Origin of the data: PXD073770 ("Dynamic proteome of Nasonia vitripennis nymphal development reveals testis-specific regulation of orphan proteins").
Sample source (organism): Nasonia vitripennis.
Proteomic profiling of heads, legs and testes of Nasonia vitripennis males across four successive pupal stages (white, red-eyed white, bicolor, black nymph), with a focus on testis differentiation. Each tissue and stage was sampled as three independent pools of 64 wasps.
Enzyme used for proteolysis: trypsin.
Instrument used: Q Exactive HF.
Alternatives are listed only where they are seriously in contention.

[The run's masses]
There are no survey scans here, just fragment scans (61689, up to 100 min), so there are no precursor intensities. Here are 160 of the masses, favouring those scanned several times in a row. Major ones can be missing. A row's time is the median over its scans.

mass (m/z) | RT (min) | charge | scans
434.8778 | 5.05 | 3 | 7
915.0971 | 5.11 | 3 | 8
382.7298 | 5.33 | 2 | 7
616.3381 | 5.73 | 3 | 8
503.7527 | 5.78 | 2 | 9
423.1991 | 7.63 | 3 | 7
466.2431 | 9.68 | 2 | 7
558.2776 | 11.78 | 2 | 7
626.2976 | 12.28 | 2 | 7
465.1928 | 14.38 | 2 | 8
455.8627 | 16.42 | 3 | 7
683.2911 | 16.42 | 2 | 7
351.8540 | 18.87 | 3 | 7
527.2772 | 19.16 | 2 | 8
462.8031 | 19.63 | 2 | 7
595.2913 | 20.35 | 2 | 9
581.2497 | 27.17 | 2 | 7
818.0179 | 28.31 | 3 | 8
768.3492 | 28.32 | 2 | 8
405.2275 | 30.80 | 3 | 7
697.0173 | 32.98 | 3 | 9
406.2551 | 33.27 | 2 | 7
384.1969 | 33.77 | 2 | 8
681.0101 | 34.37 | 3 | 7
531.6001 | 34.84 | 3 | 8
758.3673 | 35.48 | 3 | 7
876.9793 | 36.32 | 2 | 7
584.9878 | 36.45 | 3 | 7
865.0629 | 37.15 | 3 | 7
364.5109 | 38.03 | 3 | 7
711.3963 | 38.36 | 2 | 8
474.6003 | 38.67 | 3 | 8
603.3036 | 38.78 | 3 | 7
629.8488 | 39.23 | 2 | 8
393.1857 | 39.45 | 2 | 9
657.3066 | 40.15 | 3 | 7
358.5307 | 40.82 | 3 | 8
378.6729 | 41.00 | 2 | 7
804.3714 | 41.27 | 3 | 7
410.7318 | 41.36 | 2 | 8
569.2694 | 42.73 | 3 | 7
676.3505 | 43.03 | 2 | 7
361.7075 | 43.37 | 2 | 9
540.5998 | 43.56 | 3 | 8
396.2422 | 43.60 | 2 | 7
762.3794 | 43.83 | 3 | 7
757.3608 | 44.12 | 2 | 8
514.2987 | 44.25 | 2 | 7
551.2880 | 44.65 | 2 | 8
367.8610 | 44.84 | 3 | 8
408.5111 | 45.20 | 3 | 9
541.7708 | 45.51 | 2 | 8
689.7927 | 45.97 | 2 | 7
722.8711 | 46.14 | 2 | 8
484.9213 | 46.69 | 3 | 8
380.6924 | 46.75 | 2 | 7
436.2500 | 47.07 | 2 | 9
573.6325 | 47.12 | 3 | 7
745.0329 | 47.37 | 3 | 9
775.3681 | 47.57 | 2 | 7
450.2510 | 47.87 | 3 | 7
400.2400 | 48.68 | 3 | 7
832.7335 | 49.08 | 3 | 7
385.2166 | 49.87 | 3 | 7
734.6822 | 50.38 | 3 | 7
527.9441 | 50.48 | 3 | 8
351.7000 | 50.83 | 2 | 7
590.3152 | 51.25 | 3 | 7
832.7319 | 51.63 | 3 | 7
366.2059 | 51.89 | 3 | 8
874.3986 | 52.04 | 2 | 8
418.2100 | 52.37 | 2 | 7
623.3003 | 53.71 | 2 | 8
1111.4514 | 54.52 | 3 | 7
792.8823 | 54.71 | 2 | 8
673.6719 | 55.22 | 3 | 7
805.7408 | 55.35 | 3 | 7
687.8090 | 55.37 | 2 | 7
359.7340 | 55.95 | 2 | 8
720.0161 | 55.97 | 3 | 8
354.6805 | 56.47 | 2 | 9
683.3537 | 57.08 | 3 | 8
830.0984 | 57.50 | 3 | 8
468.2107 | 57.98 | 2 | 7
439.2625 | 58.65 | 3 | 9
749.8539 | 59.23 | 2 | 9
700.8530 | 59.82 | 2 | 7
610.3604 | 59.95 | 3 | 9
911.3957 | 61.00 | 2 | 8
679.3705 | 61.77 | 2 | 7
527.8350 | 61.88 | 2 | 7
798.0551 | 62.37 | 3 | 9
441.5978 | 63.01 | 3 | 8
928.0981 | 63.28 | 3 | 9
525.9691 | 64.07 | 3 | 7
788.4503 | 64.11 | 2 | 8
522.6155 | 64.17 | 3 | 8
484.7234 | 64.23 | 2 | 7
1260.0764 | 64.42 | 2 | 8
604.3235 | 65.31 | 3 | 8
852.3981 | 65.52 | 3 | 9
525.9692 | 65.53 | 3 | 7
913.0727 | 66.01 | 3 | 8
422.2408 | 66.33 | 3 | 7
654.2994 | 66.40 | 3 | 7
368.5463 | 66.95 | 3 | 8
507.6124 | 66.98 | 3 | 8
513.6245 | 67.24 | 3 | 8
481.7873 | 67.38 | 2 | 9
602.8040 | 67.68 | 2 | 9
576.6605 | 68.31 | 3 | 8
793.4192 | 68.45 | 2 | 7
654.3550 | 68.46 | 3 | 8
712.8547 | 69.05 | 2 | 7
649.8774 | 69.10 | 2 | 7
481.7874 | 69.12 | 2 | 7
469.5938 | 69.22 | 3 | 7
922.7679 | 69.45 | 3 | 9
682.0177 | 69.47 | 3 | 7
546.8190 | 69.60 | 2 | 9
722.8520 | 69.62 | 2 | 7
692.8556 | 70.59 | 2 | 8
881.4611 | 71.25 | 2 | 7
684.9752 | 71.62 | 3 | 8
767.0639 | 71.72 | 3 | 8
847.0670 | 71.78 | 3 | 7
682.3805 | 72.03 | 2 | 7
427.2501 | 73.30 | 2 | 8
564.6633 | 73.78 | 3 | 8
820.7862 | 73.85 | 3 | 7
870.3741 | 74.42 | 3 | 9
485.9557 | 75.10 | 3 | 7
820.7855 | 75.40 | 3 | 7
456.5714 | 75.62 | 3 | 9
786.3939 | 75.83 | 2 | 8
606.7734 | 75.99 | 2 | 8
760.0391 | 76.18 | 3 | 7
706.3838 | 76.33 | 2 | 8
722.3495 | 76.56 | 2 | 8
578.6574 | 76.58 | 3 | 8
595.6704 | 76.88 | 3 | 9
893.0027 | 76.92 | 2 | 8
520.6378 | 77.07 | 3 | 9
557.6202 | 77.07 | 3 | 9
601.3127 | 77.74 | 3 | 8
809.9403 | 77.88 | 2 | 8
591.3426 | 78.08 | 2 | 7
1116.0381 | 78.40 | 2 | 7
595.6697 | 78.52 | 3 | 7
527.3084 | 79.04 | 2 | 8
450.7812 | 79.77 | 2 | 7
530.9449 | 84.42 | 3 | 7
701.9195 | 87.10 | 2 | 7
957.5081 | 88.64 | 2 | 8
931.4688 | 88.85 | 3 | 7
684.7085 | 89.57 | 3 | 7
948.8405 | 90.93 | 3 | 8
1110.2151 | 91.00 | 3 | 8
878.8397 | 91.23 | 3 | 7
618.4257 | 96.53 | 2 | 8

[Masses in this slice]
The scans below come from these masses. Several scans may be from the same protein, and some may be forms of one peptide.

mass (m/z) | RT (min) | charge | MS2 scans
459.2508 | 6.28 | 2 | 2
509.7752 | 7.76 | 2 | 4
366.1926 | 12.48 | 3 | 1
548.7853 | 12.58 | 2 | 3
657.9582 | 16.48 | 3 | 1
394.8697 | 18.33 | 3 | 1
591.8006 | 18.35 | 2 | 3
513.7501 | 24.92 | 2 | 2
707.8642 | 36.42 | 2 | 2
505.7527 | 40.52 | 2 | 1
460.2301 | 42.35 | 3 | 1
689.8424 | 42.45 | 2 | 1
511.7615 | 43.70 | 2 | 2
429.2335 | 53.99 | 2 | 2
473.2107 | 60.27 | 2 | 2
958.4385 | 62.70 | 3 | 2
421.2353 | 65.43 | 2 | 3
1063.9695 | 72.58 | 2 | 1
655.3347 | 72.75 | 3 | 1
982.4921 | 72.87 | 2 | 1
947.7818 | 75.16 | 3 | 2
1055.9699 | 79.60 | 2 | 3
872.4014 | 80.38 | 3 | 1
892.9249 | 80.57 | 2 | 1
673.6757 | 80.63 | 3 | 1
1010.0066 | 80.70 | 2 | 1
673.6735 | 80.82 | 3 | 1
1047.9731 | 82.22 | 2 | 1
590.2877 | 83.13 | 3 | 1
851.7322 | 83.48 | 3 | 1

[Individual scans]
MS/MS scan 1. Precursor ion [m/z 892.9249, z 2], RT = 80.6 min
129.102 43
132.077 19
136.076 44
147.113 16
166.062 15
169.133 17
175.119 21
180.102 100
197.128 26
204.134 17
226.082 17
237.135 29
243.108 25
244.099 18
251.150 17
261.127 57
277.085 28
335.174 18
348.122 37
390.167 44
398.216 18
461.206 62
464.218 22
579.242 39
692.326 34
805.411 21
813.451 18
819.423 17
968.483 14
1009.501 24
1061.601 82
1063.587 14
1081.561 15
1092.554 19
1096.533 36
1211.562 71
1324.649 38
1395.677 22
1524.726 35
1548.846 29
Proposed peptide: IM(+15.99)EAIDSGFIIDEMGK
Est. probability: 0.99
Source protein: Uncharacterized protein (A0A7M7TCF4)
Labelled peaks: 129.10 (y1-H2O) | 147.11 (y1) | 197.13 (b2-CH4SO) | 204.13 (y2) | 261.13 (b2) | 277.09 (int M(+15.99)E) | 335.17 (y3) | 348.12 (int M(+15.99)EA) | 390.17 (b3) | 461.21 (b4) | 464.22 (y4) | 579.24 (y5) | 692.33 (y6) | 805.41 (y7) | 1009.50 (y9) | 1096.53 (y10) | 1211.56 (y11) | 1324.65 (y12) | 1395.68 (y13) | 1524.73 (y14)

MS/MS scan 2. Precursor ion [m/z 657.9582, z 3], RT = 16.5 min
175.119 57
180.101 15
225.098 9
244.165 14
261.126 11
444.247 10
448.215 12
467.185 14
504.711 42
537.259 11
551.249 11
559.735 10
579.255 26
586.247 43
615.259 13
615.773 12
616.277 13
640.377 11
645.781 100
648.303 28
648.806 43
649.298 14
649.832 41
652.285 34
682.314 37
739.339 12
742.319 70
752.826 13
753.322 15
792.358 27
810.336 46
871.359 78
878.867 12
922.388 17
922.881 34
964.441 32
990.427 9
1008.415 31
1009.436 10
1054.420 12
Proposed peptide: KSHDVDGPQHEYMTGDR
Est. probability: 0.99
Source protein: Uncharacterized protein (A0A7M7TCF4)
Labelled peaks: 175.12 (y1) | 225.10 (int SH) | 448.22 (y4) | 467.19 (int HDVD) | 504.71 (y8 2+) | 551.25 (b10 2+) | 559.74 (y9-H2O 2+) | 579.26 (y5) | 586.25 (y15 3+) | 615.26 (y16 3+) | 615.77 (b11 2+) | 616.28 (b11 2+ isotope) | 645.78 (y11 2+) | 652.29 (p-NH3 3+) | 682.31 (b6) | 739.34 (b7) | 742.32 (y6) | 752.83 (y13 2+) | 753.32 (y13 2+ isotope) | 810.34 (y14 2+) | 871.36 (y7) | 878.87 (y15 2+) | 922.39 (y16 2+) | 964.44 (b9) | 1008.42 (y8)

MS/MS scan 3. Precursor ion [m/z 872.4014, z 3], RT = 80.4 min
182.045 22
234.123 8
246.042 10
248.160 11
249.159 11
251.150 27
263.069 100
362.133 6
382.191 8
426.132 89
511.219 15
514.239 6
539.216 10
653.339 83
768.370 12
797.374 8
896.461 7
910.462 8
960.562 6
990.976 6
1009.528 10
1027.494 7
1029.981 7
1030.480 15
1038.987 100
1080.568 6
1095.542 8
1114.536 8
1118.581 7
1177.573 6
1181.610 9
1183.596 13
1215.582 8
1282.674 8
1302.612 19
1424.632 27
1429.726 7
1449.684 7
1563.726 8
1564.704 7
Proposed peptide: DM(+15.99)YIPSSLENFSTSMKDPAFYR
Est. probability: 0.99
Source protein: Uncharacterized protein (A0A7M7TCF4)
Labelled peaks: 263.07 (b2) | 362.13 (b3-CH4SO) | 426.13 (b3) | 511.22 (a4) | 539.22 (b4) | 653.34 (y5) | 768.37 (y6) | 896.46 (y7) | 1027.49 (y8) | 1029.98 (y18-H2O 2+) | 1030.48 (y18-NH3 2+) | 1038.99 (y18 2+) | 1114.54 (y9) | 1215.58 (y10) | 1302.61 (y11) | 1449.68 (y12) | 1563.73 (y13)

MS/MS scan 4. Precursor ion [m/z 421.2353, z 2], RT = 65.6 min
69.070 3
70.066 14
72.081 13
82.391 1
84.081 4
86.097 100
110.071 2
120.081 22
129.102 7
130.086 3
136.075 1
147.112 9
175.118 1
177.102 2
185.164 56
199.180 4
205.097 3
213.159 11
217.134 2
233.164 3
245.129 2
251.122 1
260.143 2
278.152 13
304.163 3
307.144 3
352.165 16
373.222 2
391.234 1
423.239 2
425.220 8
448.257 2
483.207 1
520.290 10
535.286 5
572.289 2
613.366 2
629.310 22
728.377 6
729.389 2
Proposed peptide: IVGFFMK
Est. probability: 0.99
Source protein: Uncharacterized protein (A0A7M7TCF4)
Labelled peaks: 72.08 (immonium V) | 84.08 (immonium K-NH3) | 86.10 (immonium L/I) | 120.08 (immonium F) | 129.10 (y1-H2O) | 130.09 (y1-NH3) | 147.11 (y1) | 177.10 (int GF-CO) | 185.16 (a2) | 205.10 (int GF) | 213.16 (b2) | 260.14 (y2-H2O) | 278.15 (y2) | 304.16 (int VGF) | 352.17 (int GFF) | 425.22 (y3) | 483.21 (int GFFM) | 572.29 (y4) | 629.31 (y5) | 728.38 (y6)

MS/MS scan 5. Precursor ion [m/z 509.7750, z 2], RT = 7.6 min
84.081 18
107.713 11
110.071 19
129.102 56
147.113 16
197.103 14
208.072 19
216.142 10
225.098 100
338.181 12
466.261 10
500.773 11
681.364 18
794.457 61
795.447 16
Proposed peptide: SHLNRYTK
Est. probability: 0.90
Source protein: Uncharacterized protein (A0A7M7TCF4)
Labelled peaks: 84.08 (immonium K-NH3) | 110.07 (immonium H) | 129.10 (y1-H2O) | 147.11 (y1) | 197.10 (a2) | 225.10 (b2) | 338.18 (b3) | 466.26 (y7 2+) | 500.77 (p-H2O 2+) | 681.36 (y5) | 794.46 (y6)

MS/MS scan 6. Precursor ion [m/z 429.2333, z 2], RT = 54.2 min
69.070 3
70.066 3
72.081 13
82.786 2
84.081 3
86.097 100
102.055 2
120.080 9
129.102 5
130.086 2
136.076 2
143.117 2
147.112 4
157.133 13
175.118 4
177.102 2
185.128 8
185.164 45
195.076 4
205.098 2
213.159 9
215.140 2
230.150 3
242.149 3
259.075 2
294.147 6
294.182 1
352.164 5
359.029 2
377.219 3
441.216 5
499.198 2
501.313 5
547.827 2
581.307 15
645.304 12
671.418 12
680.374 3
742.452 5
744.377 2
Compared with scan 4, the neutral mass is about 16.00 Da heavier. Shared peaks include scan 4's b2 and y1. Shifted by that mass: scan 4's y2 to 294.15, y3 to 441.22, y5 to 645.30, y6 to 744.38.
Proposed peptide: IVGFFM(+15.99)K
Est. probability: 0.99
Source protein: Uncharacterized protein (A0A7M7TCF4)
Labelled peaks: 72.08 (immonium V) | 84.08 (immonium K-NH3) | 86.10 (immonium L/I) | 120.08 (immonium F) | 129.10 (y1-H2O) | 130.09 (y1-NH3) | 147.11 (y1) | 177.10 (int GF-CO) | 185.16 (a2) | 205.10 (int GF) | 213.16 (b2) | 230.15 (y2-CH4SO) | 294.15 (y2) | 352.16 (int GFF) | 377.22 (y3-CH4SO) | 441.22 (y3) | 499.20 (int GFFM(+15.99)) | 581.31 (y5-CH4SO) | 645.30 (y5) | 680.37 (y6-CH4SO) | 744.38 (y6)

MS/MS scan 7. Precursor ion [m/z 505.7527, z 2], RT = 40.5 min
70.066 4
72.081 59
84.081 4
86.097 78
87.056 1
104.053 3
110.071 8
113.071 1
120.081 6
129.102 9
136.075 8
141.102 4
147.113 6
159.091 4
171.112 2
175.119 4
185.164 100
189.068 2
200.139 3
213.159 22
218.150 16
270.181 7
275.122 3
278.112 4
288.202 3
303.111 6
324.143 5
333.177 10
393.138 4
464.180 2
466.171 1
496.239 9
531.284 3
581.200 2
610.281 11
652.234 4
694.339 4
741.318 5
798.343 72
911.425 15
Proposed peptide: VLGMNYDAK
Est. probability: 0.99
Source protein: Uncharacterized protein (A0A7M7TCF4)
Labelled peaks: 72.08 (immonium V) | 84.08 (immonium K-NH3) | 86.10 (immonium L/I) | 87.06 (immonium N) | 104.05 (immonium M) | 129.10 (y1-H2O) | 136.08 (immonium Y) | 147.11 (y1) | 171.11 (int LG) | 185.16 (a2) | 189.07 (int GM) | 200.14 (y2-H2O) | 213.16 (b2) | 218.15 (y2) | 270.18 (b3) | 278.11 (int NY) | 303.11 (int GMN) | 333.18 (y3) | 393.14 (int NYD) | 464.18 (int NYDA) | 496.24 (y4) | 610.28 (y5) | 741.32 (y6) | 798.34 (y7) | 911.43 (y8)

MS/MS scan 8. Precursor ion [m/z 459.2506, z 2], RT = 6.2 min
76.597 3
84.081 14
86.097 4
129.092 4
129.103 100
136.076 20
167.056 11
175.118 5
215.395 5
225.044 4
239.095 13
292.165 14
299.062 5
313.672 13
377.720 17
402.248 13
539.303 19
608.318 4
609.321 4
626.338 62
Proposed peptide: YKSHLNR
Est. probability: 0.98
Source protein: Uncharacterized protein (A0A7M7TCF4)
Labelled peaks: 84.08 (immonium K-NH3) | 86.10 (immonium L/I) | 136.08 (immonium Y) | 175.12 (y1) | 292.17 (b2) | 313.67 (y5 2+) | 377.72 (y6 2+) | 402.25 (y3) | 539.30 (y4) | 608.32 (y5-H2O) | 626.34 (y5)

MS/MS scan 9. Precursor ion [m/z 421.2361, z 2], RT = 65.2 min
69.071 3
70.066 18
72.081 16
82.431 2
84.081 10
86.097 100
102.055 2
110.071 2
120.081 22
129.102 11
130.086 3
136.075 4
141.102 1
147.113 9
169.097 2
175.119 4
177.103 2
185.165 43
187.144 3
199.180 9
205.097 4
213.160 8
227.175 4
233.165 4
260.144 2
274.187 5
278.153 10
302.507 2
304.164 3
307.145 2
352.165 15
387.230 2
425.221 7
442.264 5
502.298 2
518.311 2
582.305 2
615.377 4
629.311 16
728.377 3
The same precursor as scan 4 and at about the same time. Recurring here: scan 4's b2, y1, y2, y3, y5 and y6.
Proposed peptide: IVGFFMK
Est. probability: 0.99
Source protein: Uncharacterized protein (A0A7M7TCF4)
Labelled peaks: 72.08 (immonium V) | 84.08 (immonium K-NH3) | 86.10 (immonium L/I) | 120.08 (immonium F) | 129.10 (y1-H2O) | 130.09 (y1-NH3) | 147.11 (y1) | 177.10 (int GF-CO) | 185.17 (a2) | 205.10 (int GF) | 213.16 (b2) | 260.14 (y2-H2O) | 278.15 (y2) | 304.16 (int VGF) | 352.17 (int GFF) | 425.22 (y3) | 629.31 (y5) | 728.38 (y6)

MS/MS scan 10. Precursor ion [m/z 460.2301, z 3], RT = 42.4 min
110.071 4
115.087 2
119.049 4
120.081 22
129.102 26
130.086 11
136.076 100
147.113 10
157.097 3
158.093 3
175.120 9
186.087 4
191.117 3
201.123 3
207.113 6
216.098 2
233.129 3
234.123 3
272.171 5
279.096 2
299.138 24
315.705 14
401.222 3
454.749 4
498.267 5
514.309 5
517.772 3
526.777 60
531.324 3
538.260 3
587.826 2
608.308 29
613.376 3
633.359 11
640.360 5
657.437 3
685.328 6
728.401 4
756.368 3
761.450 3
Proposed peptide: YYGSYDVLSRR
Est. probability: 0.99
Source protein: Uncharacterized protein (A0A7M7TCF4)
Labelled peaks: 136.08 (immonium Y) | 158.09 (y1-NH3) | 175.12 (y1) | 201.12 (int LS) | 279.10 (int YD) | 299.14 (a2) | 315.71 (y5 2+) | 401.22 (y3-NH3) | 454.75 (y7 2+) | 498.27 (y8 2+) | 514.31 (y4-NH3) | 517.77 (y9-H2O 2+) | 526.78 (y9 2+) | 608.31 (y10 2+) | 613.38 (y5-NH3) | 728.40 (y6-NH3)

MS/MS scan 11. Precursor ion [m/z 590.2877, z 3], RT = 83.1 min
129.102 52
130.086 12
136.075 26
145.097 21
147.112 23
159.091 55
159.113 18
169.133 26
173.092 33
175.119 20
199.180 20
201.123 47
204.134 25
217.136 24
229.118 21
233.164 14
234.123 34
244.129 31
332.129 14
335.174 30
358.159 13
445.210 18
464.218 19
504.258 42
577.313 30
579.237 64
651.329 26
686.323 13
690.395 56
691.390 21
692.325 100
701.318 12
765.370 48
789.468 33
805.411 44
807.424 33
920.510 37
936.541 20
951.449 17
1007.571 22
Compared with scan 1, this peptide measures about 15.99 Da lighter. Recurring here: that scan's y1, y2, y3, y4, y5, y6 and y7. Moved by the same mass: that scan's b4 to 445.21.
Proposed peptide: IMEAIDSGFIIDEMGK
Est. probability: 0.99
Source protein: Uncharacterized protein (A0A7M7TCF4)
Labelled peaks: 129.10 (y1-H2O) | 130.09 (y1-NH3) | 147.11 (y1) | 204.13 (y2) | 217.14 (a2) | 332.13 (int MEA) | 335.17 (y3) | 358.16 (int IDE) | 445.21 (b4) | 464.22 (y4) | 579.24 (y5) | 692.33 (y6) | 805.41 (y7)
Likely also present: DLWNFPMTR [z=2] - 175.12 (y1) | 229.12 (b2) | 504.26 (y4) | 651.33 (y5) | 765.37 (y6) | 951.45 (y7)

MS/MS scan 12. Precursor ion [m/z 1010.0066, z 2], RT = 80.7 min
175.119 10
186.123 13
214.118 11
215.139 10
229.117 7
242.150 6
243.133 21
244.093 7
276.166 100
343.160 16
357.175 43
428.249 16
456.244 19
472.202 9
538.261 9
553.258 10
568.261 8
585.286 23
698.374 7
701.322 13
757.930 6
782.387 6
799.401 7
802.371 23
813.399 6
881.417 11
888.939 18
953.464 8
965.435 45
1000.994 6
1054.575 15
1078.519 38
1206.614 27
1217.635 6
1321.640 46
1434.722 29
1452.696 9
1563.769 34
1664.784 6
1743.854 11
Proposed peptide: IENVEIDKLYTYFDTR
Est. probability: 0.99
Source protein: Uncharacterized protein (A0A7M7TCF4)
Labelled peaks: 175.12 (y1) | 186.12 (int NV-CO) | 214.12 (int NV) | 215.14 (a2) | 229.12 (int VE) | 243.13 (b2) | 244.09 (int EN) | 276.17 (y2) | 343.16 (int ENV) | 357.18 (b3) | 428.25 (a4) | 456.24 (b4) | 472.20 (int ENVE) | 538.26 (y4) | 568.26 (b5-NH3) | 585.29 (b5) | 698.37 (b6) | 701.32 (y5) | 782.39 (y12 2+) | 802.37 (y6) | 813.40 (b7) | 888.94 (y14 2+) | 953.46 (y15 2+) | 965.44 (y7) | 1000.99 (p-H2O 2+) | 1054.58 (b9) | 1078.52 (y8) | 1206.61 (y9) | 1217.64 (b10) | 1321.64 (y10) | 1434.72 (y11) | 1563.77 (y12) | 1743.85 (b14)

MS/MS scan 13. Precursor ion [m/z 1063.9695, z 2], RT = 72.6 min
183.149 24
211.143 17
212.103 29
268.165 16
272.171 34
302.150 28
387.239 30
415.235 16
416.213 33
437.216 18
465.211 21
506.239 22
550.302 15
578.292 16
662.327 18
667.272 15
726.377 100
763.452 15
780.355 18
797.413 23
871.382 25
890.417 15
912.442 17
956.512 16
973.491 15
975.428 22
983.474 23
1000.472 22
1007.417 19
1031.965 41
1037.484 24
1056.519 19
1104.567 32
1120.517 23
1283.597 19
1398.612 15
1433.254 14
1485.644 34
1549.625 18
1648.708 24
Proposed peptide: LPGFYSDYM(+15.99)FNNGVSM(+15.99)PR
Est. probability: 0.99
Source protein: Uncharacterized protein (A0A7M7TCF4)
Labelled peaks: 183.15 (a2) | 211.14 (b2) | 268.17 (b3) | 272.17 (y2) | 302.15 (int PGF) | 387.24 (a4) | 415.24 (b4) | 465.21 (int PGFY) | 506.24 (y4) | 550.30 (a5) | 578.29 (b5) | 662.33 (y6) | 667.27 (int PGFYSD) | 780.36 (b7) | 890.42 (y8) | 975.43 (y17-CH4SO 2+) | 1007.42 (y17 2+) | 1031.97 (p-CH4SO 2+) | 1037.48 (y9) | 1120.52 (y10-CH4SO) | 1398.61 (y12-CH4SO) | 1485.64 (y13-CH4SO) | 1549.63 (y13) | 1648.71 (y14-CH4SO)

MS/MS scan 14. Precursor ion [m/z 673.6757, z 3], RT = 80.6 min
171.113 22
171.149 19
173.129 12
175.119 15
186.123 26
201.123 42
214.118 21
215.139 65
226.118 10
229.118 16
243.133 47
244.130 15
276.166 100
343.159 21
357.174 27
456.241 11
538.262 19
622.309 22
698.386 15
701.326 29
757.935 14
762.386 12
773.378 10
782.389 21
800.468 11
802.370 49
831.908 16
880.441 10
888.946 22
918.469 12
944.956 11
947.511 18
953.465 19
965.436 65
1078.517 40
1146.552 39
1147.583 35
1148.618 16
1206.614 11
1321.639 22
The same neutral mass as scan 12, in a different charge state and at about the same time. The peaks in common include that scan's y6, y7, y8, y9, y10, y12 2+, y14 2+ and y15 2+.
Proposed peptide: IENVEIDKLYTYFDTR
Est. probability: 0.99
Source protein: Uncharacterized protein (A0A7M7TCF4)
Labelled peaks: 175.12 (y1) | 186.12 (int NV-CO) | 201.12 (int VE-CO) | 214.12 (int NV) | 215.14 (a2) | 229.12 (int VE) | 243.13 (b2) | 244.13 (int DK) | 276.17 (y2) | 343.16 (int ENV) | 357.17 (b3) | 456.24 (b4) | 538.26 (y4) | 701.33 (y5) | 773.38 (y12-H2O 2+) | 782.39 (y12 2+) | 802.37 (y6) | 888.95 (y14 2+) | 944.96 (y15-NH3 2+) | 953.47 (y15 2+) | 965.44 (y7) | 1078.52 (y8) | 1206.61 (y9) | 1321.64 (y10)

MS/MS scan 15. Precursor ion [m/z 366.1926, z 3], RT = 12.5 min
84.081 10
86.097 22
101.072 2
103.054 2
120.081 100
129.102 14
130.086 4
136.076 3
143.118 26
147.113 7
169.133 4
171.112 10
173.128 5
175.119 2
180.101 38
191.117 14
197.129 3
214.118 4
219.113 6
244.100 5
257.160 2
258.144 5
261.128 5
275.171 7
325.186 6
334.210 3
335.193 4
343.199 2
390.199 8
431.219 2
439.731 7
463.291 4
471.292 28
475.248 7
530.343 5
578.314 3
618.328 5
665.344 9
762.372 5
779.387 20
Proposed peptide: FAVNSDKSTK
Est. probability: 0.99
Source protein: Uncharacterized protein (A0A7M7TCF4)
Labelled peaks: 84.08 (immonium K-NH3) | 120.08 (immonium F) | 129.10 (y1-H2O) | 130.09 (y1-NH3) | 143.12 (int AV-CO) | 147.11 (y1) | 171.11 (int AV) | 191.12 (a2) | 214.12 (int VN) | 219.11 (b2) | 335.19 (y3) | 390.20 (y7 2+) | 431.22 (y8-NH3 2+) | 439.73 (y8 2+) | 463.29 (y4) | 475.25 (y9 2+) | 578.31 (y5) | 665.34 (y6) | 762.37 (b7) | 779.39 (y7)

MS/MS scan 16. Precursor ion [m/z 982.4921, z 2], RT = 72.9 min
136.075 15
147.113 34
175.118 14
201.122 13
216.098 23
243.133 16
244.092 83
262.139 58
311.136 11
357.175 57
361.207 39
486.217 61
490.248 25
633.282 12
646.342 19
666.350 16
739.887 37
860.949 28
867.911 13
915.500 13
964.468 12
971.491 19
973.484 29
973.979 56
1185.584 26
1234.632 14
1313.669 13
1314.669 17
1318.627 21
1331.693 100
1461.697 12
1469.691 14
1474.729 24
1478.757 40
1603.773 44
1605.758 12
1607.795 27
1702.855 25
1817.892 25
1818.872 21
Proposed peptide: NELEFSGVKIEN(+0.98)VEIDK
Est. probability: 0.70
Other candidates: other (0.30)
Source protein: Uncharacterized protein (A0A7M7TCF4), if the peptide is right
Labelled peaks: 147.11 (y1) | 216.10 (a2) | 243.13 (int EL) | 244.09 (b2) | 262.14 (y2) | 357.18 (b3) | 486.22 (b4) | 633.28 (b5) | 666.35 (y12 2+) | 739.89 (y13 2+) | 860.95 (y15 2+) | 973.48 (p-H2O 2+) | 973.98 (p-NH3 2+) | 1313.67 (y12-H2O) | 1314.67 (y12-NH3) | 1331.69 (y12) | 1478.76 (y13) | 1607.80 (y14) | 1702.86 (b15) | 1817.89 (b16)

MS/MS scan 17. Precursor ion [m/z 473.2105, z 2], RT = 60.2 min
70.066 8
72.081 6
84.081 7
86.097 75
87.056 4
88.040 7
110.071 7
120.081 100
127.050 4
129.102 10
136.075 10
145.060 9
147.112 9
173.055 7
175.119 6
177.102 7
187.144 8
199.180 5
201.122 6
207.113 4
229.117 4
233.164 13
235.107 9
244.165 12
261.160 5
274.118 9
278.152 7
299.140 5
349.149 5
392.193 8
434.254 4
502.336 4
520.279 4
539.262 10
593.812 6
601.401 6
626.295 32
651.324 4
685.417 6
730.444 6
Proposed peptide: DGFSFNMK
Est. probability: 0.99
Source protein: Uncharacterized protein (A0A7M7TCF4)
Labelled peaks: 84.08 (immonium K-NH3) | 87.06 (immonium N) | 88.04 (a1) | 120.08 (immonium F) | 129.10 (y1-H2O) | 145.06 (a2) | 147.11 (y1) | 173.06 (b2) | 207.11 (int FS-CO) | 235.11 (int FS) | 278.15 (y2) | 349.15 (int SFN) | 392.19 (y3) | 539.26 (y4) | 626.30 (y5)

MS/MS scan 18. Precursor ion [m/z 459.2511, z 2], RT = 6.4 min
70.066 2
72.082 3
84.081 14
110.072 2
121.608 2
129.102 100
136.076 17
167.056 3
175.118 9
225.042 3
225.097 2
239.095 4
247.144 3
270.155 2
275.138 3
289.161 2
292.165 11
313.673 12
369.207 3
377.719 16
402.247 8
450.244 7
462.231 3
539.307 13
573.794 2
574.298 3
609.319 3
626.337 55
Same precursor as scan 8 and at about the same time. Shared peaks include scan 8's b2, y1, y3, y4, y5, y5 2+ and y6 2+.
Proposed peptide: YKSHLNR
Est. probability: 0.99
Source protein: Uncharacterized protein (A0A7M7TCF4)
Labelled peaks: 84.08 (immonium K-NH3) | 110.07 (immonium H) | 136.08 (immonium Y) | 175.12 (y1) | 225.10 (int SH) | 270.16 (y4 2+) | 275.14 (b2-NH3) | 289.16 (y2) | 292.17 (b2) | 313.67 (y5 2+) | 369.21 (y6-NH3 2+) | 377.72 (y6 2+) | 402.25 (y3) | 450.24 (p-H2O 2+) | 539.31 (y4) | 626.34 (y5)

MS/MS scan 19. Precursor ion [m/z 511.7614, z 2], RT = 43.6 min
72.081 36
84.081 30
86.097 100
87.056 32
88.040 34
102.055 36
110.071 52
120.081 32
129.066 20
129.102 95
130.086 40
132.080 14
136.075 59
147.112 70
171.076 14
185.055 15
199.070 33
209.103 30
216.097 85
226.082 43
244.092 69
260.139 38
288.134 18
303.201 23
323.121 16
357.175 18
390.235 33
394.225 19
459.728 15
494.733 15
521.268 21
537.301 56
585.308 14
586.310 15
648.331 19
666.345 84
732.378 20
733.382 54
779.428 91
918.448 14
Proposed peptide: NELEFSGVK
Est. probability: 0.99
Source protein: Uncharacterized protein (A0A7M7TCF4)
Labelled peaks: 72.08 (immonium V) | 84.08 (immonium K-NH3) | 86.10 (immonium L/I) | 87.06 (a1) | 102.06 (immonium E) | 120.08 (immonium F) | 129.10 (y1-H2O) | 130.09 (y1-NH3) | 147.11 (y1) | 216.10 (a2) | 226.08 (b2-H2O) | 244.09 (b2) | 303.20 (y3) | 357.18 (b3) | 390.24 (y4) | 537.30 (y5) | 648.33 (y6-H2O) | 666.35 (y6) | 779.43 (y7)

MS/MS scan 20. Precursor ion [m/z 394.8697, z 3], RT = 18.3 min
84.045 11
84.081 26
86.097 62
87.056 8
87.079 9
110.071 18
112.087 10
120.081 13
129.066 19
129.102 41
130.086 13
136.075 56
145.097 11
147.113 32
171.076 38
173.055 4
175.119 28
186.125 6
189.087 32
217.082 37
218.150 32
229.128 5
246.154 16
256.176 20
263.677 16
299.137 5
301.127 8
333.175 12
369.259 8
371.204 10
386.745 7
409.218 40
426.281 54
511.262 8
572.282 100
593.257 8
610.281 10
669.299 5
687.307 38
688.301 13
Against scan 7, the neutral mass is about 172.10 Da heavier. Recurring here: that scan's y1, y2, y3 and y5.
Proposed peptide: RVLGM(+15.99)NYDAK
Est. probability: 0.99
Source protein: Uncharacterized protein (A0A7M7TCF4)
Labelled peaks: 84.08 (immonium K-NH3) | 86.10 (immonium L/I) | 87.06 (immonium N) | 112.09 (immonium R-NH3) | 120.08 (b2-NH3 2+) | 129.10 (y1-H2O) | 130.09 (y1-NH3) | 136.08 (immonium Y) | 147.11 (y1) | 218.15 (y2) | 256.18 (b2) | 333.18 (y3) | 369.26 (b3) | 426.28 (b4) | 593.26 (y5-NH3) | 610.28 (y5)

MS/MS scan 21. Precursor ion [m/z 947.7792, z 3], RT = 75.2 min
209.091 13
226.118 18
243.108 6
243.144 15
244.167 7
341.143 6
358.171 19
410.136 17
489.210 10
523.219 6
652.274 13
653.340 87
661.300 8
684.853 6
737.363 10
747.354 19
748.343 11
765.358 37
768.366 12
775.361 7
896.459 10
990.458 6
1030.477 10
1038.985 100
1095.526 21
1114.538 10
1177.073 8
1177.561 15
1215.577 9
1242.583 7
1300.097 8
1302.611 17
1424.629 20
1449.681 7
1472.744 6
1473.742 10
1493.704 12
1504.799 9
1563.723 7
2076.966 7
Compared with scan 3, the neutral mass is about 226.13 Da heavier. Shared peaks include scan 3's y6, y7, y9, y10, y11, y12, y13 and y18 2+. Moved by the same mass: that scan's b2 to 489.21 (b4 here), b3 to 652.27 (b5 here), b4 to 765.36 (b6 here).
Proposed peptide: NKDMYIPSSLENFSTSMKDPAFYR
Est. probability: 0.99
Source protein: Uncharacterized protein (A0A7M7TCF4)
Labelled peaks: 226.12 (b2-NH3) | 243.14 (b2) | 341.14 (b3-NH3) | 358.17 (b3) | 410.14 (int DMY) | 489.21 (b4) | 523.22 (int DMYI) | 652.27 (b5) | 653.34 (y5) | 737.36 (a6) | 747.35 (b6-H2O) | 765.36 (b6) | 768.37 (y6) | 896.46 (y7) | 990.46 (y17 2+) | 1030.48 (y18-NH3 2+) | 1038.99 (y18 2+) | 1095.53 (y19 2+) | 1114.54 (y9) | 1215.58 (y10) | 1242.58 (y21 2+) | 1300.10 (y22 2+) | 1302.61 (y11) | 1449.68 (y12) | 1563.72 (y13) | 2076.97 (y18)

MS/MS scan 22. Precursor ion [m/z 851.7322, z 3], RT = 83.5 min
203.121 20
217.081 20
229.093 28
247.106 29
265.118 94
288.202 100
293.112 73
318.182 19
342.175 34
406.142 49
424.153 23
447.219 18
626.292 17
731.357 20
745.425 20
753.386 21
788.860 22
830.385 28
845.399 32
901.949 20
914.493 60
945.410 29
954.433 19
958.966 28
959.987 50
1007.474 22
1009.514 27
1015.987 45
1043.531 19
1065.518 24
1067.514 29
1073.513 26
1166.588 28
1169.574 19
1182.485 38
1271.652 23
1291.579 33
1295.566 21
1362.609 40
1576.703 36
Proposed peptide: EYMVNNLIDVASMKDGFSFNMK
Est. probability: 0.99
Source protein: Uncharacterized protein (A0A7M7TCF4)
Labelled peaks: 229.09 (int NN) | 265.12 (a2) | 293.11 (b2) | 342.18 (int NNL) | 406.14 (b3-H2O) | 424.15 (b3) | 626.29 (y5) | 788.86 (y14 2+) | 830.39 (y7) | 845.40 (y15 2+) | 901.95 (y16 2+) | 945.41 (y8) | 958.97 (y17 2+) | 1007.47 (y18-NH3 2+) | 1015.99 (y18 2+) | 1065.52 (y19 2+) | 1073.51 (y9) | 1291.58 (y11) | 1362.61 (y12) | 1576.70 (y14)

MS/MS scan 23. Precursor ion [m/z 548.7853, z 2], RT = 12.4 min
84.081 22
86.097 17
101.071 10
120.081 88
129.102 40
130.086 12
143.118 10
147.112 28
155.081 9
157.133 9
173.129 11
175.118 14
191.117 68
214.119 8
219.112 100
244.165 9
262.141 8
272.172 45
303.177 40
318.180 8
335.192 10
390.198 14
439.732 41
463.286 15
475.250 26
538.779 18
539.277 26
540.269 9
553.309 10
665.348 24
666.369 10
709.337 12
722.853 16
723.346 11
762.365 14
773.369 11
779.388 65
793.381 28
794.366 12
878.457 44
The same neutral mass as scan 15, in a different charge state and at about the same time. Shared peaks include that scan's y1, y3, y4, y6, y7, y7 2+, y8 2+ and y9 2+.
Proposed peptide: FAVNSDKSTK
Est. probability: 0.99
Source protein: Uncharacterized protein (A0A7M7TCF4)
Labelled peaks: 84.08 (immonium K-NH3) | 120.08 (immonium F) | 129.10 (y1-H2O) | 130.09 (y1-NH3) | 147.11 (y1) | 191.12 (a2) | 214.12 (int VN) | 219.11 (b2) | 318.18 (b3) | 335.19 (y3) | 390.20 (y7 2+) | 439.73 (y8 2+) | 463.29 (y4) | 475.25 (y9 2+) | 540.27 (p-NH3 2+) | 665.35 (y6) | 779.39 (y7) | 878.46 (y8)

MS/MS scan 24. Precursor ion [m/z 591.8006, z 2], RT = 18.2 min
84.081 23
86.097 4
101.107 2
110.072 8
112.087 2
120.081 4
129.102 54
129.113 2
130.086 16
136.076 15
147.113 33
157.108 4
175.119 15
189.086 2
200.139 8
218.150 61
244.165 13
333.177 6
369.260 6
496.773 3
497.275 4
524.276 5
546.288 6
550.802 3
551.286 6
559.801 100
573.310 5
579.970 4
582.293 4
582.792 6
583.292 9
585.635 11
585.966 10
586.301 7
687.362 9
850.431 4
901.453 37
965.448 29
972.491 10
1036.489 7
The same neutral mass as scan 20, at another charge and at about the same time. The peaks in common include scan 20's b3, y1, y2 and y3.
Proposed peptide: RVLGM(+15.99)NYDAK
Est. probability: 0.99
Source protein: Uncharacterized protein (A0A7M7TCF4)
Labelled peaks: 84.08 (immonium K-NH3) | 86.10 (immonium L/I) | 101.11 (immonium K) | 112.09 (immonium R-NH3) | 129.10 (y1-H2O) | 129.11 (a1) | 130.09 (y1-NH3) | 136.08 (immonium Y) | 147.11 (y1) | 200.14 (y2-H2O) | 218.15 (y2) | 333.18 (y3) | 369.26 (b3) | 559.80 (p-CH4SO 2+) | 573.31 (b5) | 582.79 (p-H2O 2+) | 583.29 (p-NH3 2+) | 687.36 (b6) | 850.43 (b7) | 901.45 (b8-CH4SO) | 965.45 (b8) | 972.49 (b9-CH4SO) | 1036.49 (b9)

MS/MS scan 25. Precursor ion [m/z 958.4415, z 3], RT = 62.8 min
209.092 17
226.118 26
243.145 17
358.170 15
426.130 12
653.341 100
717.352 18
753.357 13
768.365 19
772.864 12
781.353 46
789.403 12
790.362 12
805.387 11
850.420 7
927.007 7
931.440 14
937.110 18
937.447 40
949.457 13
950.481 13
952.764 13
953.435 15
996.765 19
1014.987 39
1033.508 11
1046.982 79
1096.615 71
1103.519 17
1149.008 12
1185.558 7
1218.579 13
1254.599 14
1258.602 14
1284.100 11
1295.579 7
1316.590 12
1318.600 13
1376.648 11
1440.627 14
Relative to scan 21, this peptide measures about 31.99 Da heavier. Recurring here: scan 21's b2, b3, y5 and y6.
Proposed peptide: NKDM(+15.99)YIPSSLENFSTSM(+15.99)KDPAFYR
Est. probability: 0.90
Source protein: Uncharacterized protein (A0A7M7TCF4)
Labelled peaks: 226.12 (b2-NH3) | 243.15 (b2) | 358.17 (b3) | 426.13 (int DM(+15.99)Y) | 653.34 (y5) | 717.35 (b6-CH4SO) | 753.36 (a6) | 768.37 (y6) | 781.35 (b6) | 790.36 (y13 2+) | 937.11 (p-CH4SO 3+) | 937.45 (p-CH4SO 3+ isotope) | 952.76 (p-NH3 3+) | 1014.99 (y18-CH4SO 2+) | 1046.98 (y18 2+) | 1103.52 (y19 2+) | 1254.60 (y11-CH4SO) | 1318.60 (y11)

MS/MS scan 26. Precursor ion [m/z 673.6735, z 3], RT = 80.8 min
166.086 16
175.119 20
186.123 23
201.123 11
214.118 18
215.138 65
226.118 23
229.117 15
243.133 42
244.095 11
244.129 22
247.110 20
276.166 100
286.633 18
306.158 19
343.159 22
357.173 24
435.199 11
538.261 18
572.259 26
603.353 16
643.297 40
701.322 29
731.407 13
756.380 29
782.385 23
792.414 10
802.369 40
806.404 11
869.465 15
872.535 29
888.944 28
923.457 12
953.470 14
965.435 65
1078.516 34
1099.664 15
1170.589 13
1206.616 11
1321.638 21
Same neutral mass as scan 12, in a different charge state and at about the same time. Shared peaks include scan 12's y6, y7, y8, y9, y10, y12 2+, y14 2+ and y15 2+.
Proposed peptide: IENVEIDKLYTYFDTR
Est. probability: 0.99
Source protein: Uncharacterized protein (A0A7M7TCF4)
Labelled peaks: 175.12 (y1) | 186.12 (int NV-CO) | 201.12 (int VE-CO) | 214.12 (int NV) | 215.14 (a2) | 229.12 (int VE) | 243.13 (b2) | 244.13 (int DK) | 276.17 (y2) | 343.16 (int ENV) | 357.17 (b3) | 538.26 (y4) | 701.32 (y5) | 782.39 (y12 2+) | 802.37 (y6) | 806.40 (b13-NH3 2+) | 888.94 (y14 2+) | 953.47 (y15 2+) | 965.44 (y7) | 1078.52 (y8) | 1206.62 (y9) | 1321.64 (y10)

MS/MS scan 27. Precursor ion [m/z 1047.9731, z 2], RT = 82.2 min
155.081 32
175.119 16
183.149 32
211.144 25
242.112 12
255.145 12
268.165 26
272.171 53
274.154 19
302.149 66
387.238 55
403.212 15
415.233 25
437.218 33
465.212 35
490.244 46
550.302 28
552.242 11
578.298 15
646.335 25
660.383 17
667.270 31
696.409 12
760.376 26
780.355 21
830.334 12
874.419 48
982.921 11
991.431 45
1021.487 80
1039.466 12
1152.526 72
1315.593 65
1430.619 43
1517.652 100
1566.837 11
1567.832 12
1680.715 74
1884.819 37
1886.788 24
Against scan 13, the neutral mass is about 31.99 Da lighter. Recurring here: scan 13's b2, b3, b4, b5, b7 and y2. Moved by the same mass, divided by the ion's charge: scan 13's y13 to 1517.65, y17 2+ to 991.43.
Proposed peptide: LPGFYSDYMFNNGVSMPR
Est. probability: 0.99
Source protein: Uncharacterized protein (A0A7M7TCF4)
Labelled peaks: 155.08 (int PG) | 175.12 (y1) | 183.15 (a2) | 211.14 (b2) | 255.15 (y2-NH3) | 268.17 (b3) | 272.17 (y2) | 302.15 (int PGF) | 387.24 (a4) | 403.21 (y3) | 415.23 (b4) | 465.21 (int PGFY) | 490.24 (y4) | 550.30 (a5) | 552.24 (int PGFYS) | 578.30 (b5) | 646.34 (y6) | 667.27 (int PGFYSD) | 760.38 (y7) | 780.36 (b7) | 874.42 (y8) | 982.92 (y17-NH3 2+) | 991.43 (y17 2+) | 1021.49 (y9) | 1039.47 (p-NH3 2+) | 1152.53 (y10) | 1315.59 (y11) | 1430.62 (y12) | 1517.65 (y13) | 1680.72 (y14) | 1884.82 (y16)

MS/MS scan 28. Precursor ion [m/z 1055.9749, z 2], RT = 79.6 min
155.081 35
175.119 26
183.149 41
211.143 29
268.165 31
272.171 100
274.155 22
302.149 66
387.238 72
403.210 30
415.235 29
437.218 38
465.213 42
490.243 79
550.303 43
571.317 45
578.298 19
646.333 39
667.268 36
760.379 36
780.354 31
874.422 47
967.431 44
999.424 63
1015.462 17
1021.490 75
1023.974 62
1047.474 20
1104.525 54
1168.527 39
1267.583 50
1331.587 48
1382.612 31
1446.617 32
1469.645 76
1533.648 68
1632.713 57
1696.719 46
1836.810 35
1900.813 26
Relative to scan 13, this peptide measures about 15.99 Da lighter. The peaks in common include that scan's b2, b3, b4, b5, b7 and y2. Moved by the same mass: that scan's y4 to 490.24, y6 to 646.33, y8 to 874.42, y9 to 1021.49, y13 to 1533.65.
Proposed peptide: LPGFYSDYM(+15.99)FNNGVSMPR
Est. probability: 0.99
Source protein: Uncharacterized protein (A0A7M7TCF4)
Labelled peaks: 155.08 (int PG) | 175.12 (y1) | 183.15 (a2) | 211.14 (b2) | 268.17 (b3) | 272.17 (y2) | 302.15 (int PGF) | 387.24 (a4) | 403.21 (y3) | 415.24 (b4) | 465.21 (int PGFY) | 490.24 (y4) | 550.30 (a5) | 578.30 (b5) | 646.33 (y6) | 667.27 (int PGFYSD) | 760.38 (y7) | 780.35 (b7) | 874.42 (y8) | 967.43 (y17-CH4SO 2+) | 999.42 (y17 2+) | 1021.49 (y9) | 1023.97 (p-CH4SO 2+) | 1047.47 (p-NH3 2+) | 1104.53 (y10-CH4SO) | 1168.53 (y10) | 1267.58 (y11-CH4SO) | 1331.59 (y11) | 1382.61 (y12-CH4SO) | 1446.62 (y12) | 1469.65 (y13-CH4SO) | 1533.65 (y13) | 1632.71 (y14-CH4SO) | 1696.72 (y14) | 1836.81 (y16-CH4SO) | 1900.81 (y16)

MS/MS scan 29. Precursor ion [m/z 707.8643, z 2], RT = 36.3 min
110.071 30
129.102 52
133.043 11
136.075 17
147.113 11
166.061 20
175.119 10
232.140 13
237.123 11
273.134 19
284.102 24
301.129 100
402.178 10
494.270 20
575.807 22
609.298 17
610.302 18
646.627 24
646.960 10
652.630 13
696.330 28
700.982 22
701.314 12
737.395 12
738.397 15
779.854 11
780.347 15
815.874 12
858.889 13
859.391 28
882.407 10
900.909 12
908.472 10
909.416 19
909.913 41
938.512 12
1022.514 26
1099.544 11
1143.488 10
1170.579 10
Proposed peptide: YTKNELEFSGVK
Est. probability: 0.90
Source protein: Uncharacterized protein (A0A7M7TCF4)
Labelled peaks: 129.10 (y1-H2O) | 136.08 (immonium Y) | 147.11 (y1) | 237.12 (a2) | 575.81 (y10 2+) | 908.47 (y8) | 1022.51 (y9)

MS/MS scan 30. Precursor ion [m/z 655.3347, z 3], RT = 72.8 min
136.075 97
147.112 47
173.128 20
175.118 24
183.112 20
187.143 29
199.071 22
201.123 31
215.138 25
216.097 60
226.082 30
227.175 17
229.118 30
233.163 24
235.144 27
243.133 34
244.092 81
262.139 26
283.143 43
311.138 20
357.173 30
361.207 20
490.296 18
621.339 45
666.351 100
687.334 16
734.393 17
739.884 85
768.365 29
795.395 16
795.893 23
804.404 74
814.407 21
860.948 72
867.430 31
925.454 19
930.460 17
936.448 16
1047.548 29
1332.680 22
Compared with scan 19, this peptide measures about 941.47 Da heavier. Recurring here: that scan's b2, b3 and y1.
Proposed peptide: NELEFSGVKIEN(+0.98)VEIDK
Est. probability: 0.80
Other candidates: other (0.20)
Source protein: Uncharacterized protein (A0A7M7TCF4), if the peptide is right
Labelled peaks: 147.11 (y1) | 201.12 (int VE-CO) | 215.14 (int EL-CO) | 216.10 (a2) | 226.08 (b2-H2O) | 229.12 (int VE) | 243.13 (int EL) | 244.09 (b2) | 262.14 (y2) | 357.17 (b3) | 666.35 (y12 2+) | 739.88 (y13 2+) | 795.40 (b14 2+) | 795.89 (y14-NH3 2+) | 804.40 (y14 2+) | 860.95 (y15 2+) | 925.45 (y16 2+)

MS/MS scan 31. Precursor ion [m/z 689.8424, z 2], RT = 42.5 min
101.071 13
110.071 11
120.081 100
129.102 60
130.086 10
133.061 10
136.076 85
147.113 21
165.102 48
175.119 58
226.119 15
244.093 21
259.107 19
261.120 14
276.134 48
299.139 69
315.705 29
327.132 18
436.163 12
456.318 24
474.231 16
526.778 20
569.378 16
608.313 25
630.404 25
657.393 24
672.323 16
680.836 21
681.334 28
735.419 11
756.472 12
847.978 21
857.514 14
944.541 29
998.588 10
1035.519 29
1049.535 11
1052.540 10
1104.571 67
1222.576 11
The same neutral mass as scan 10, at another charge and at about the same time. Recurring here: that scan's y1, y5 2+, y9 2+ and y10 2+.
Proposed peptide: YYGSYDVLSRR
Est. probability: 0.90
Source protein: Uncharacterized protein (A0A7M7TCF4)
Labelled peaks: 136.08 (immonium Y) | 175.12 (y1) | 299.14 (a2) | 315.71 (y5 2+) | 327.13 (b2) | 526.78 (y9 2+) | 608.31 (y10 2+) | 630.40 (y5) | 680.84 (p-H2O 2+) | 681.33 (p-NH3 2+) | 1035.52 (y9-NH3) | 1052.54 (y9)
Likely also present: FQC(+57.02)STVNSPVLK [z=2] - 147.11 (y1) | 276.13 (b2) | 436.16 (b3) | 456.32 (y4) | 657.39 (y6) | 857.51 (y8) | 944.54 (y9) | 1104.57 (y10)

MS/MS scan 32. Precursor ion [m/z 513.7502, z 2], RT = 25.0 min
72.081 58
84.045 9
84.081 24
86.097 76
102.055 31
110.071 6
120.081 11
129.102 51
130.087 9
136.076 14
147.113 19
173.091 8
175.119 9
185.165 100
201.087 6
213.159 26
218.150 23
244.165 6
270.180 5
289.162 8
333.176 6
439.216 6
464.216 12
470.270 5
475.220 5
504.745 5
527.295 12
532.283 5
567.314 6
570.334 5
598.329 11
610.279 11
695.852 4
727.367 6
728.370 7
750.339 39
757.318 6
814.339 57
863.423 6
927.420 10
Relative to scan 7, the neutral mass is about 15.99 Da heavier. Recurring here: that scan's b2, b3, y1, y2, y3 and y5. Shifted by that mass: scan 7's y6 to 757.32, y7 to 814.34, y8 to 927.42.
Proposed peptide: VLGM(+15.99)NYDAK
Est. probability: 0.99
Source protein: Uncharacterized protein (A0A7M7TCF4)
Labelled peaks: 72.08 (immonium V) | 84.08 (immonium K-NH3) | 86.10 (immonium L/I) | 129.10 (y1-H2O) | 130.09 (y1-NH3) | 136.08 (immonium Y) | 147.11 (y1) | 185.17 (a2) | 213.16 (b2) | 218.15 (y2) | 270.18 (b3) | 333.18 (y3) | 464.22 (y8 2+) | 504.75 (p-H2O 2+) | 610.28 (y5) | 750.34 (y7-CH4SO) | 757.32 (y6) | 814.34 (y7) | 863.42 (y8-CH4SO) | 927.42 (y8)

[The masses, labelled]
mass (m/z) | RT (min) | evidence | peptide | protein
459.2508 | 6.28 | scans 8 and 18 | YKSHLNR | Uncharacterized protein (A0A7M7TCF4)
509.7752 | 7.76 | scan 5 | SHLNRYTK | Uncharacterized protein (A0A7M7TCF4)
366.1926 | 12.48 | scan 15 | FAVNSDKSTK | Uncharacterized protein (A0A7M7TCF4)
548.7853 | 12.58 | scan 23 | FAVNSDKSTK | Uncharacterized protein (A0A7M7TCF4)
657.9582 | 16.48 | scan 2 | KSHDVDGPQHEYMTGDR | Uncharacterized protein (A0A7M7TCF4)
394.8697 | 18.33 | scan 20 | RVLGM(+15.99)NYDAK | Uncharacterized protein (A0A7M7TCF4)
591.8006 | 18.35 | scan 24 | RVLGM(+15.99)NYDAK | Uncharacterized protein (A0A7M7TCF4)
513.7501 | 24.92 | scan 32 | VLGM(+15.99)NYDAK | Uncharacterized protein (A0A7M7TCF4)
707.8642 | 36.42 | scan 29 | YTKNELEFSGVK | Uncharacterized protein (A0A7M7TCF4)
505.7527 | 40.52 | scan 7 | VLGMNYDAK | Uncharacterized protein (A0A7M7TCF4)
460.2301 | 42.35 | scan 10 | YYGSYDVLSRR | Uncharacterized protein (A0A7M7TCF4)
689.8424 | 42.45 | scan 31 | YYGSYDVLSRR | Uncharacterized protein (A0A7M7TCF4)
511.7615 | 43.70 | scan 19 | NELEFSGVK | Uncharacterized protein (A0A7M7TCF4)
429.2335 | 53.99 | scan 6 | IVGFFM(+15.99)K | Uncharacterized protein (A0A7M7TCF4)
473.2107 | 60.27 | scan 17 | DGFSFNMK | Uncharacterized protein (A0A7M7TCF4)
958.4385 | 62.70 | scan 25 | NKDM(+15.99)YIPSSLENFSTSM(+15.99)KDPAFYR | Uncharacterized protein (A0A7M7TCF4)
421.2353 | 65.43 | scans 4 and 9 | IVGFFMK | Uncharacterized protein (A0A7M7TCF4)
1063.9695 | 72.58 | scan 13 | LPGFYSDYM(+15.99)FNNGVSM(+15.99)PR | Uncharacterized protein (A0A7M7TCF4)
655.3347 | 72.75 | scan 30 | NELEFSGVKIEN(+0.98)VEIDK (uncertain) | Uncharacterized protein (A0A7M7TCF4), if the peptide is right
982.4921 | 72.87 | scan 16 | NELEFSGVKIEN(+0.98)VEIDK (uncertain) | Uncharacterized protein (A0A7M7TCF4), if the peptide is right
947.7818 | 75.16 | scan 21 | NKDMYIPSSLENFSTSMKDPAFYR | Uncharacterized protein (A0A7M7TCF4)
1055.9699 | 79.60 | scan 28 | LPGFYSDYM(+15.99)FNNGVSMPR | Uncharacterized protein (A0A7M7TCF4)
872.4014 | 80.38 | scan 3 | DM(+15.99)YIPSSLENFSTSMKDPAFYR | Uncharacterized protein (A0A7M7TCF4)
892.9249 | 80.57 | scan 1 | IM(+15.99)EAIDSGFIIDEMGK | Uncharacterized protein (A0A7M7TCF4)
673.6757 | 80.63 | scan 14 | IENVEIDKLYTYFDTR | Uncharacterized protein (A0A7M7TCF4)
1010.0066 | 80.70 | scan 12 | IENVEIDKLYTYFDTR | Uncharacterized protein (A0A7M7TCF4)
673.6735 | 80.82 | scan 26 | IENVEIDKLYTYFDTR | Uncharacterized protein (A0A7M7TCF4)
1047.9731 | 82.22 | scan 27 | LPGFYSDYMFNNGVSMPR | Uncharacterized protein (A0A7M7TCF4)
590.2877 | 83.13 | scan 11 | IMEAIDSGFIIDEMGK | Uncharacterized protein (A0A7M7TCF4)
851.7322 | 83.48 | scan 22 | EYMVNNLIDVASMKDGFSFNMK | Uncharacterized protein (A0A7M7TCF4)

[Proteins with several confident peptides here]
- Scans 1, 2, 3, 4, 5, 6, 7, 8, 9, 10, 11, 12, 13, 14, 15, 17, 18, 19, 20, 21, 22, 23, 24, 25, 26, 27, 28, 29, 31 and 32: 17 peptides of Uncharacterized protein (A0A7M7TCF4). These scans cover residues 312-329, 354-369, 397-440, 445-508, 523-532 and 579-595 of its 782 residues. Scans 16 and 30 may belong here too.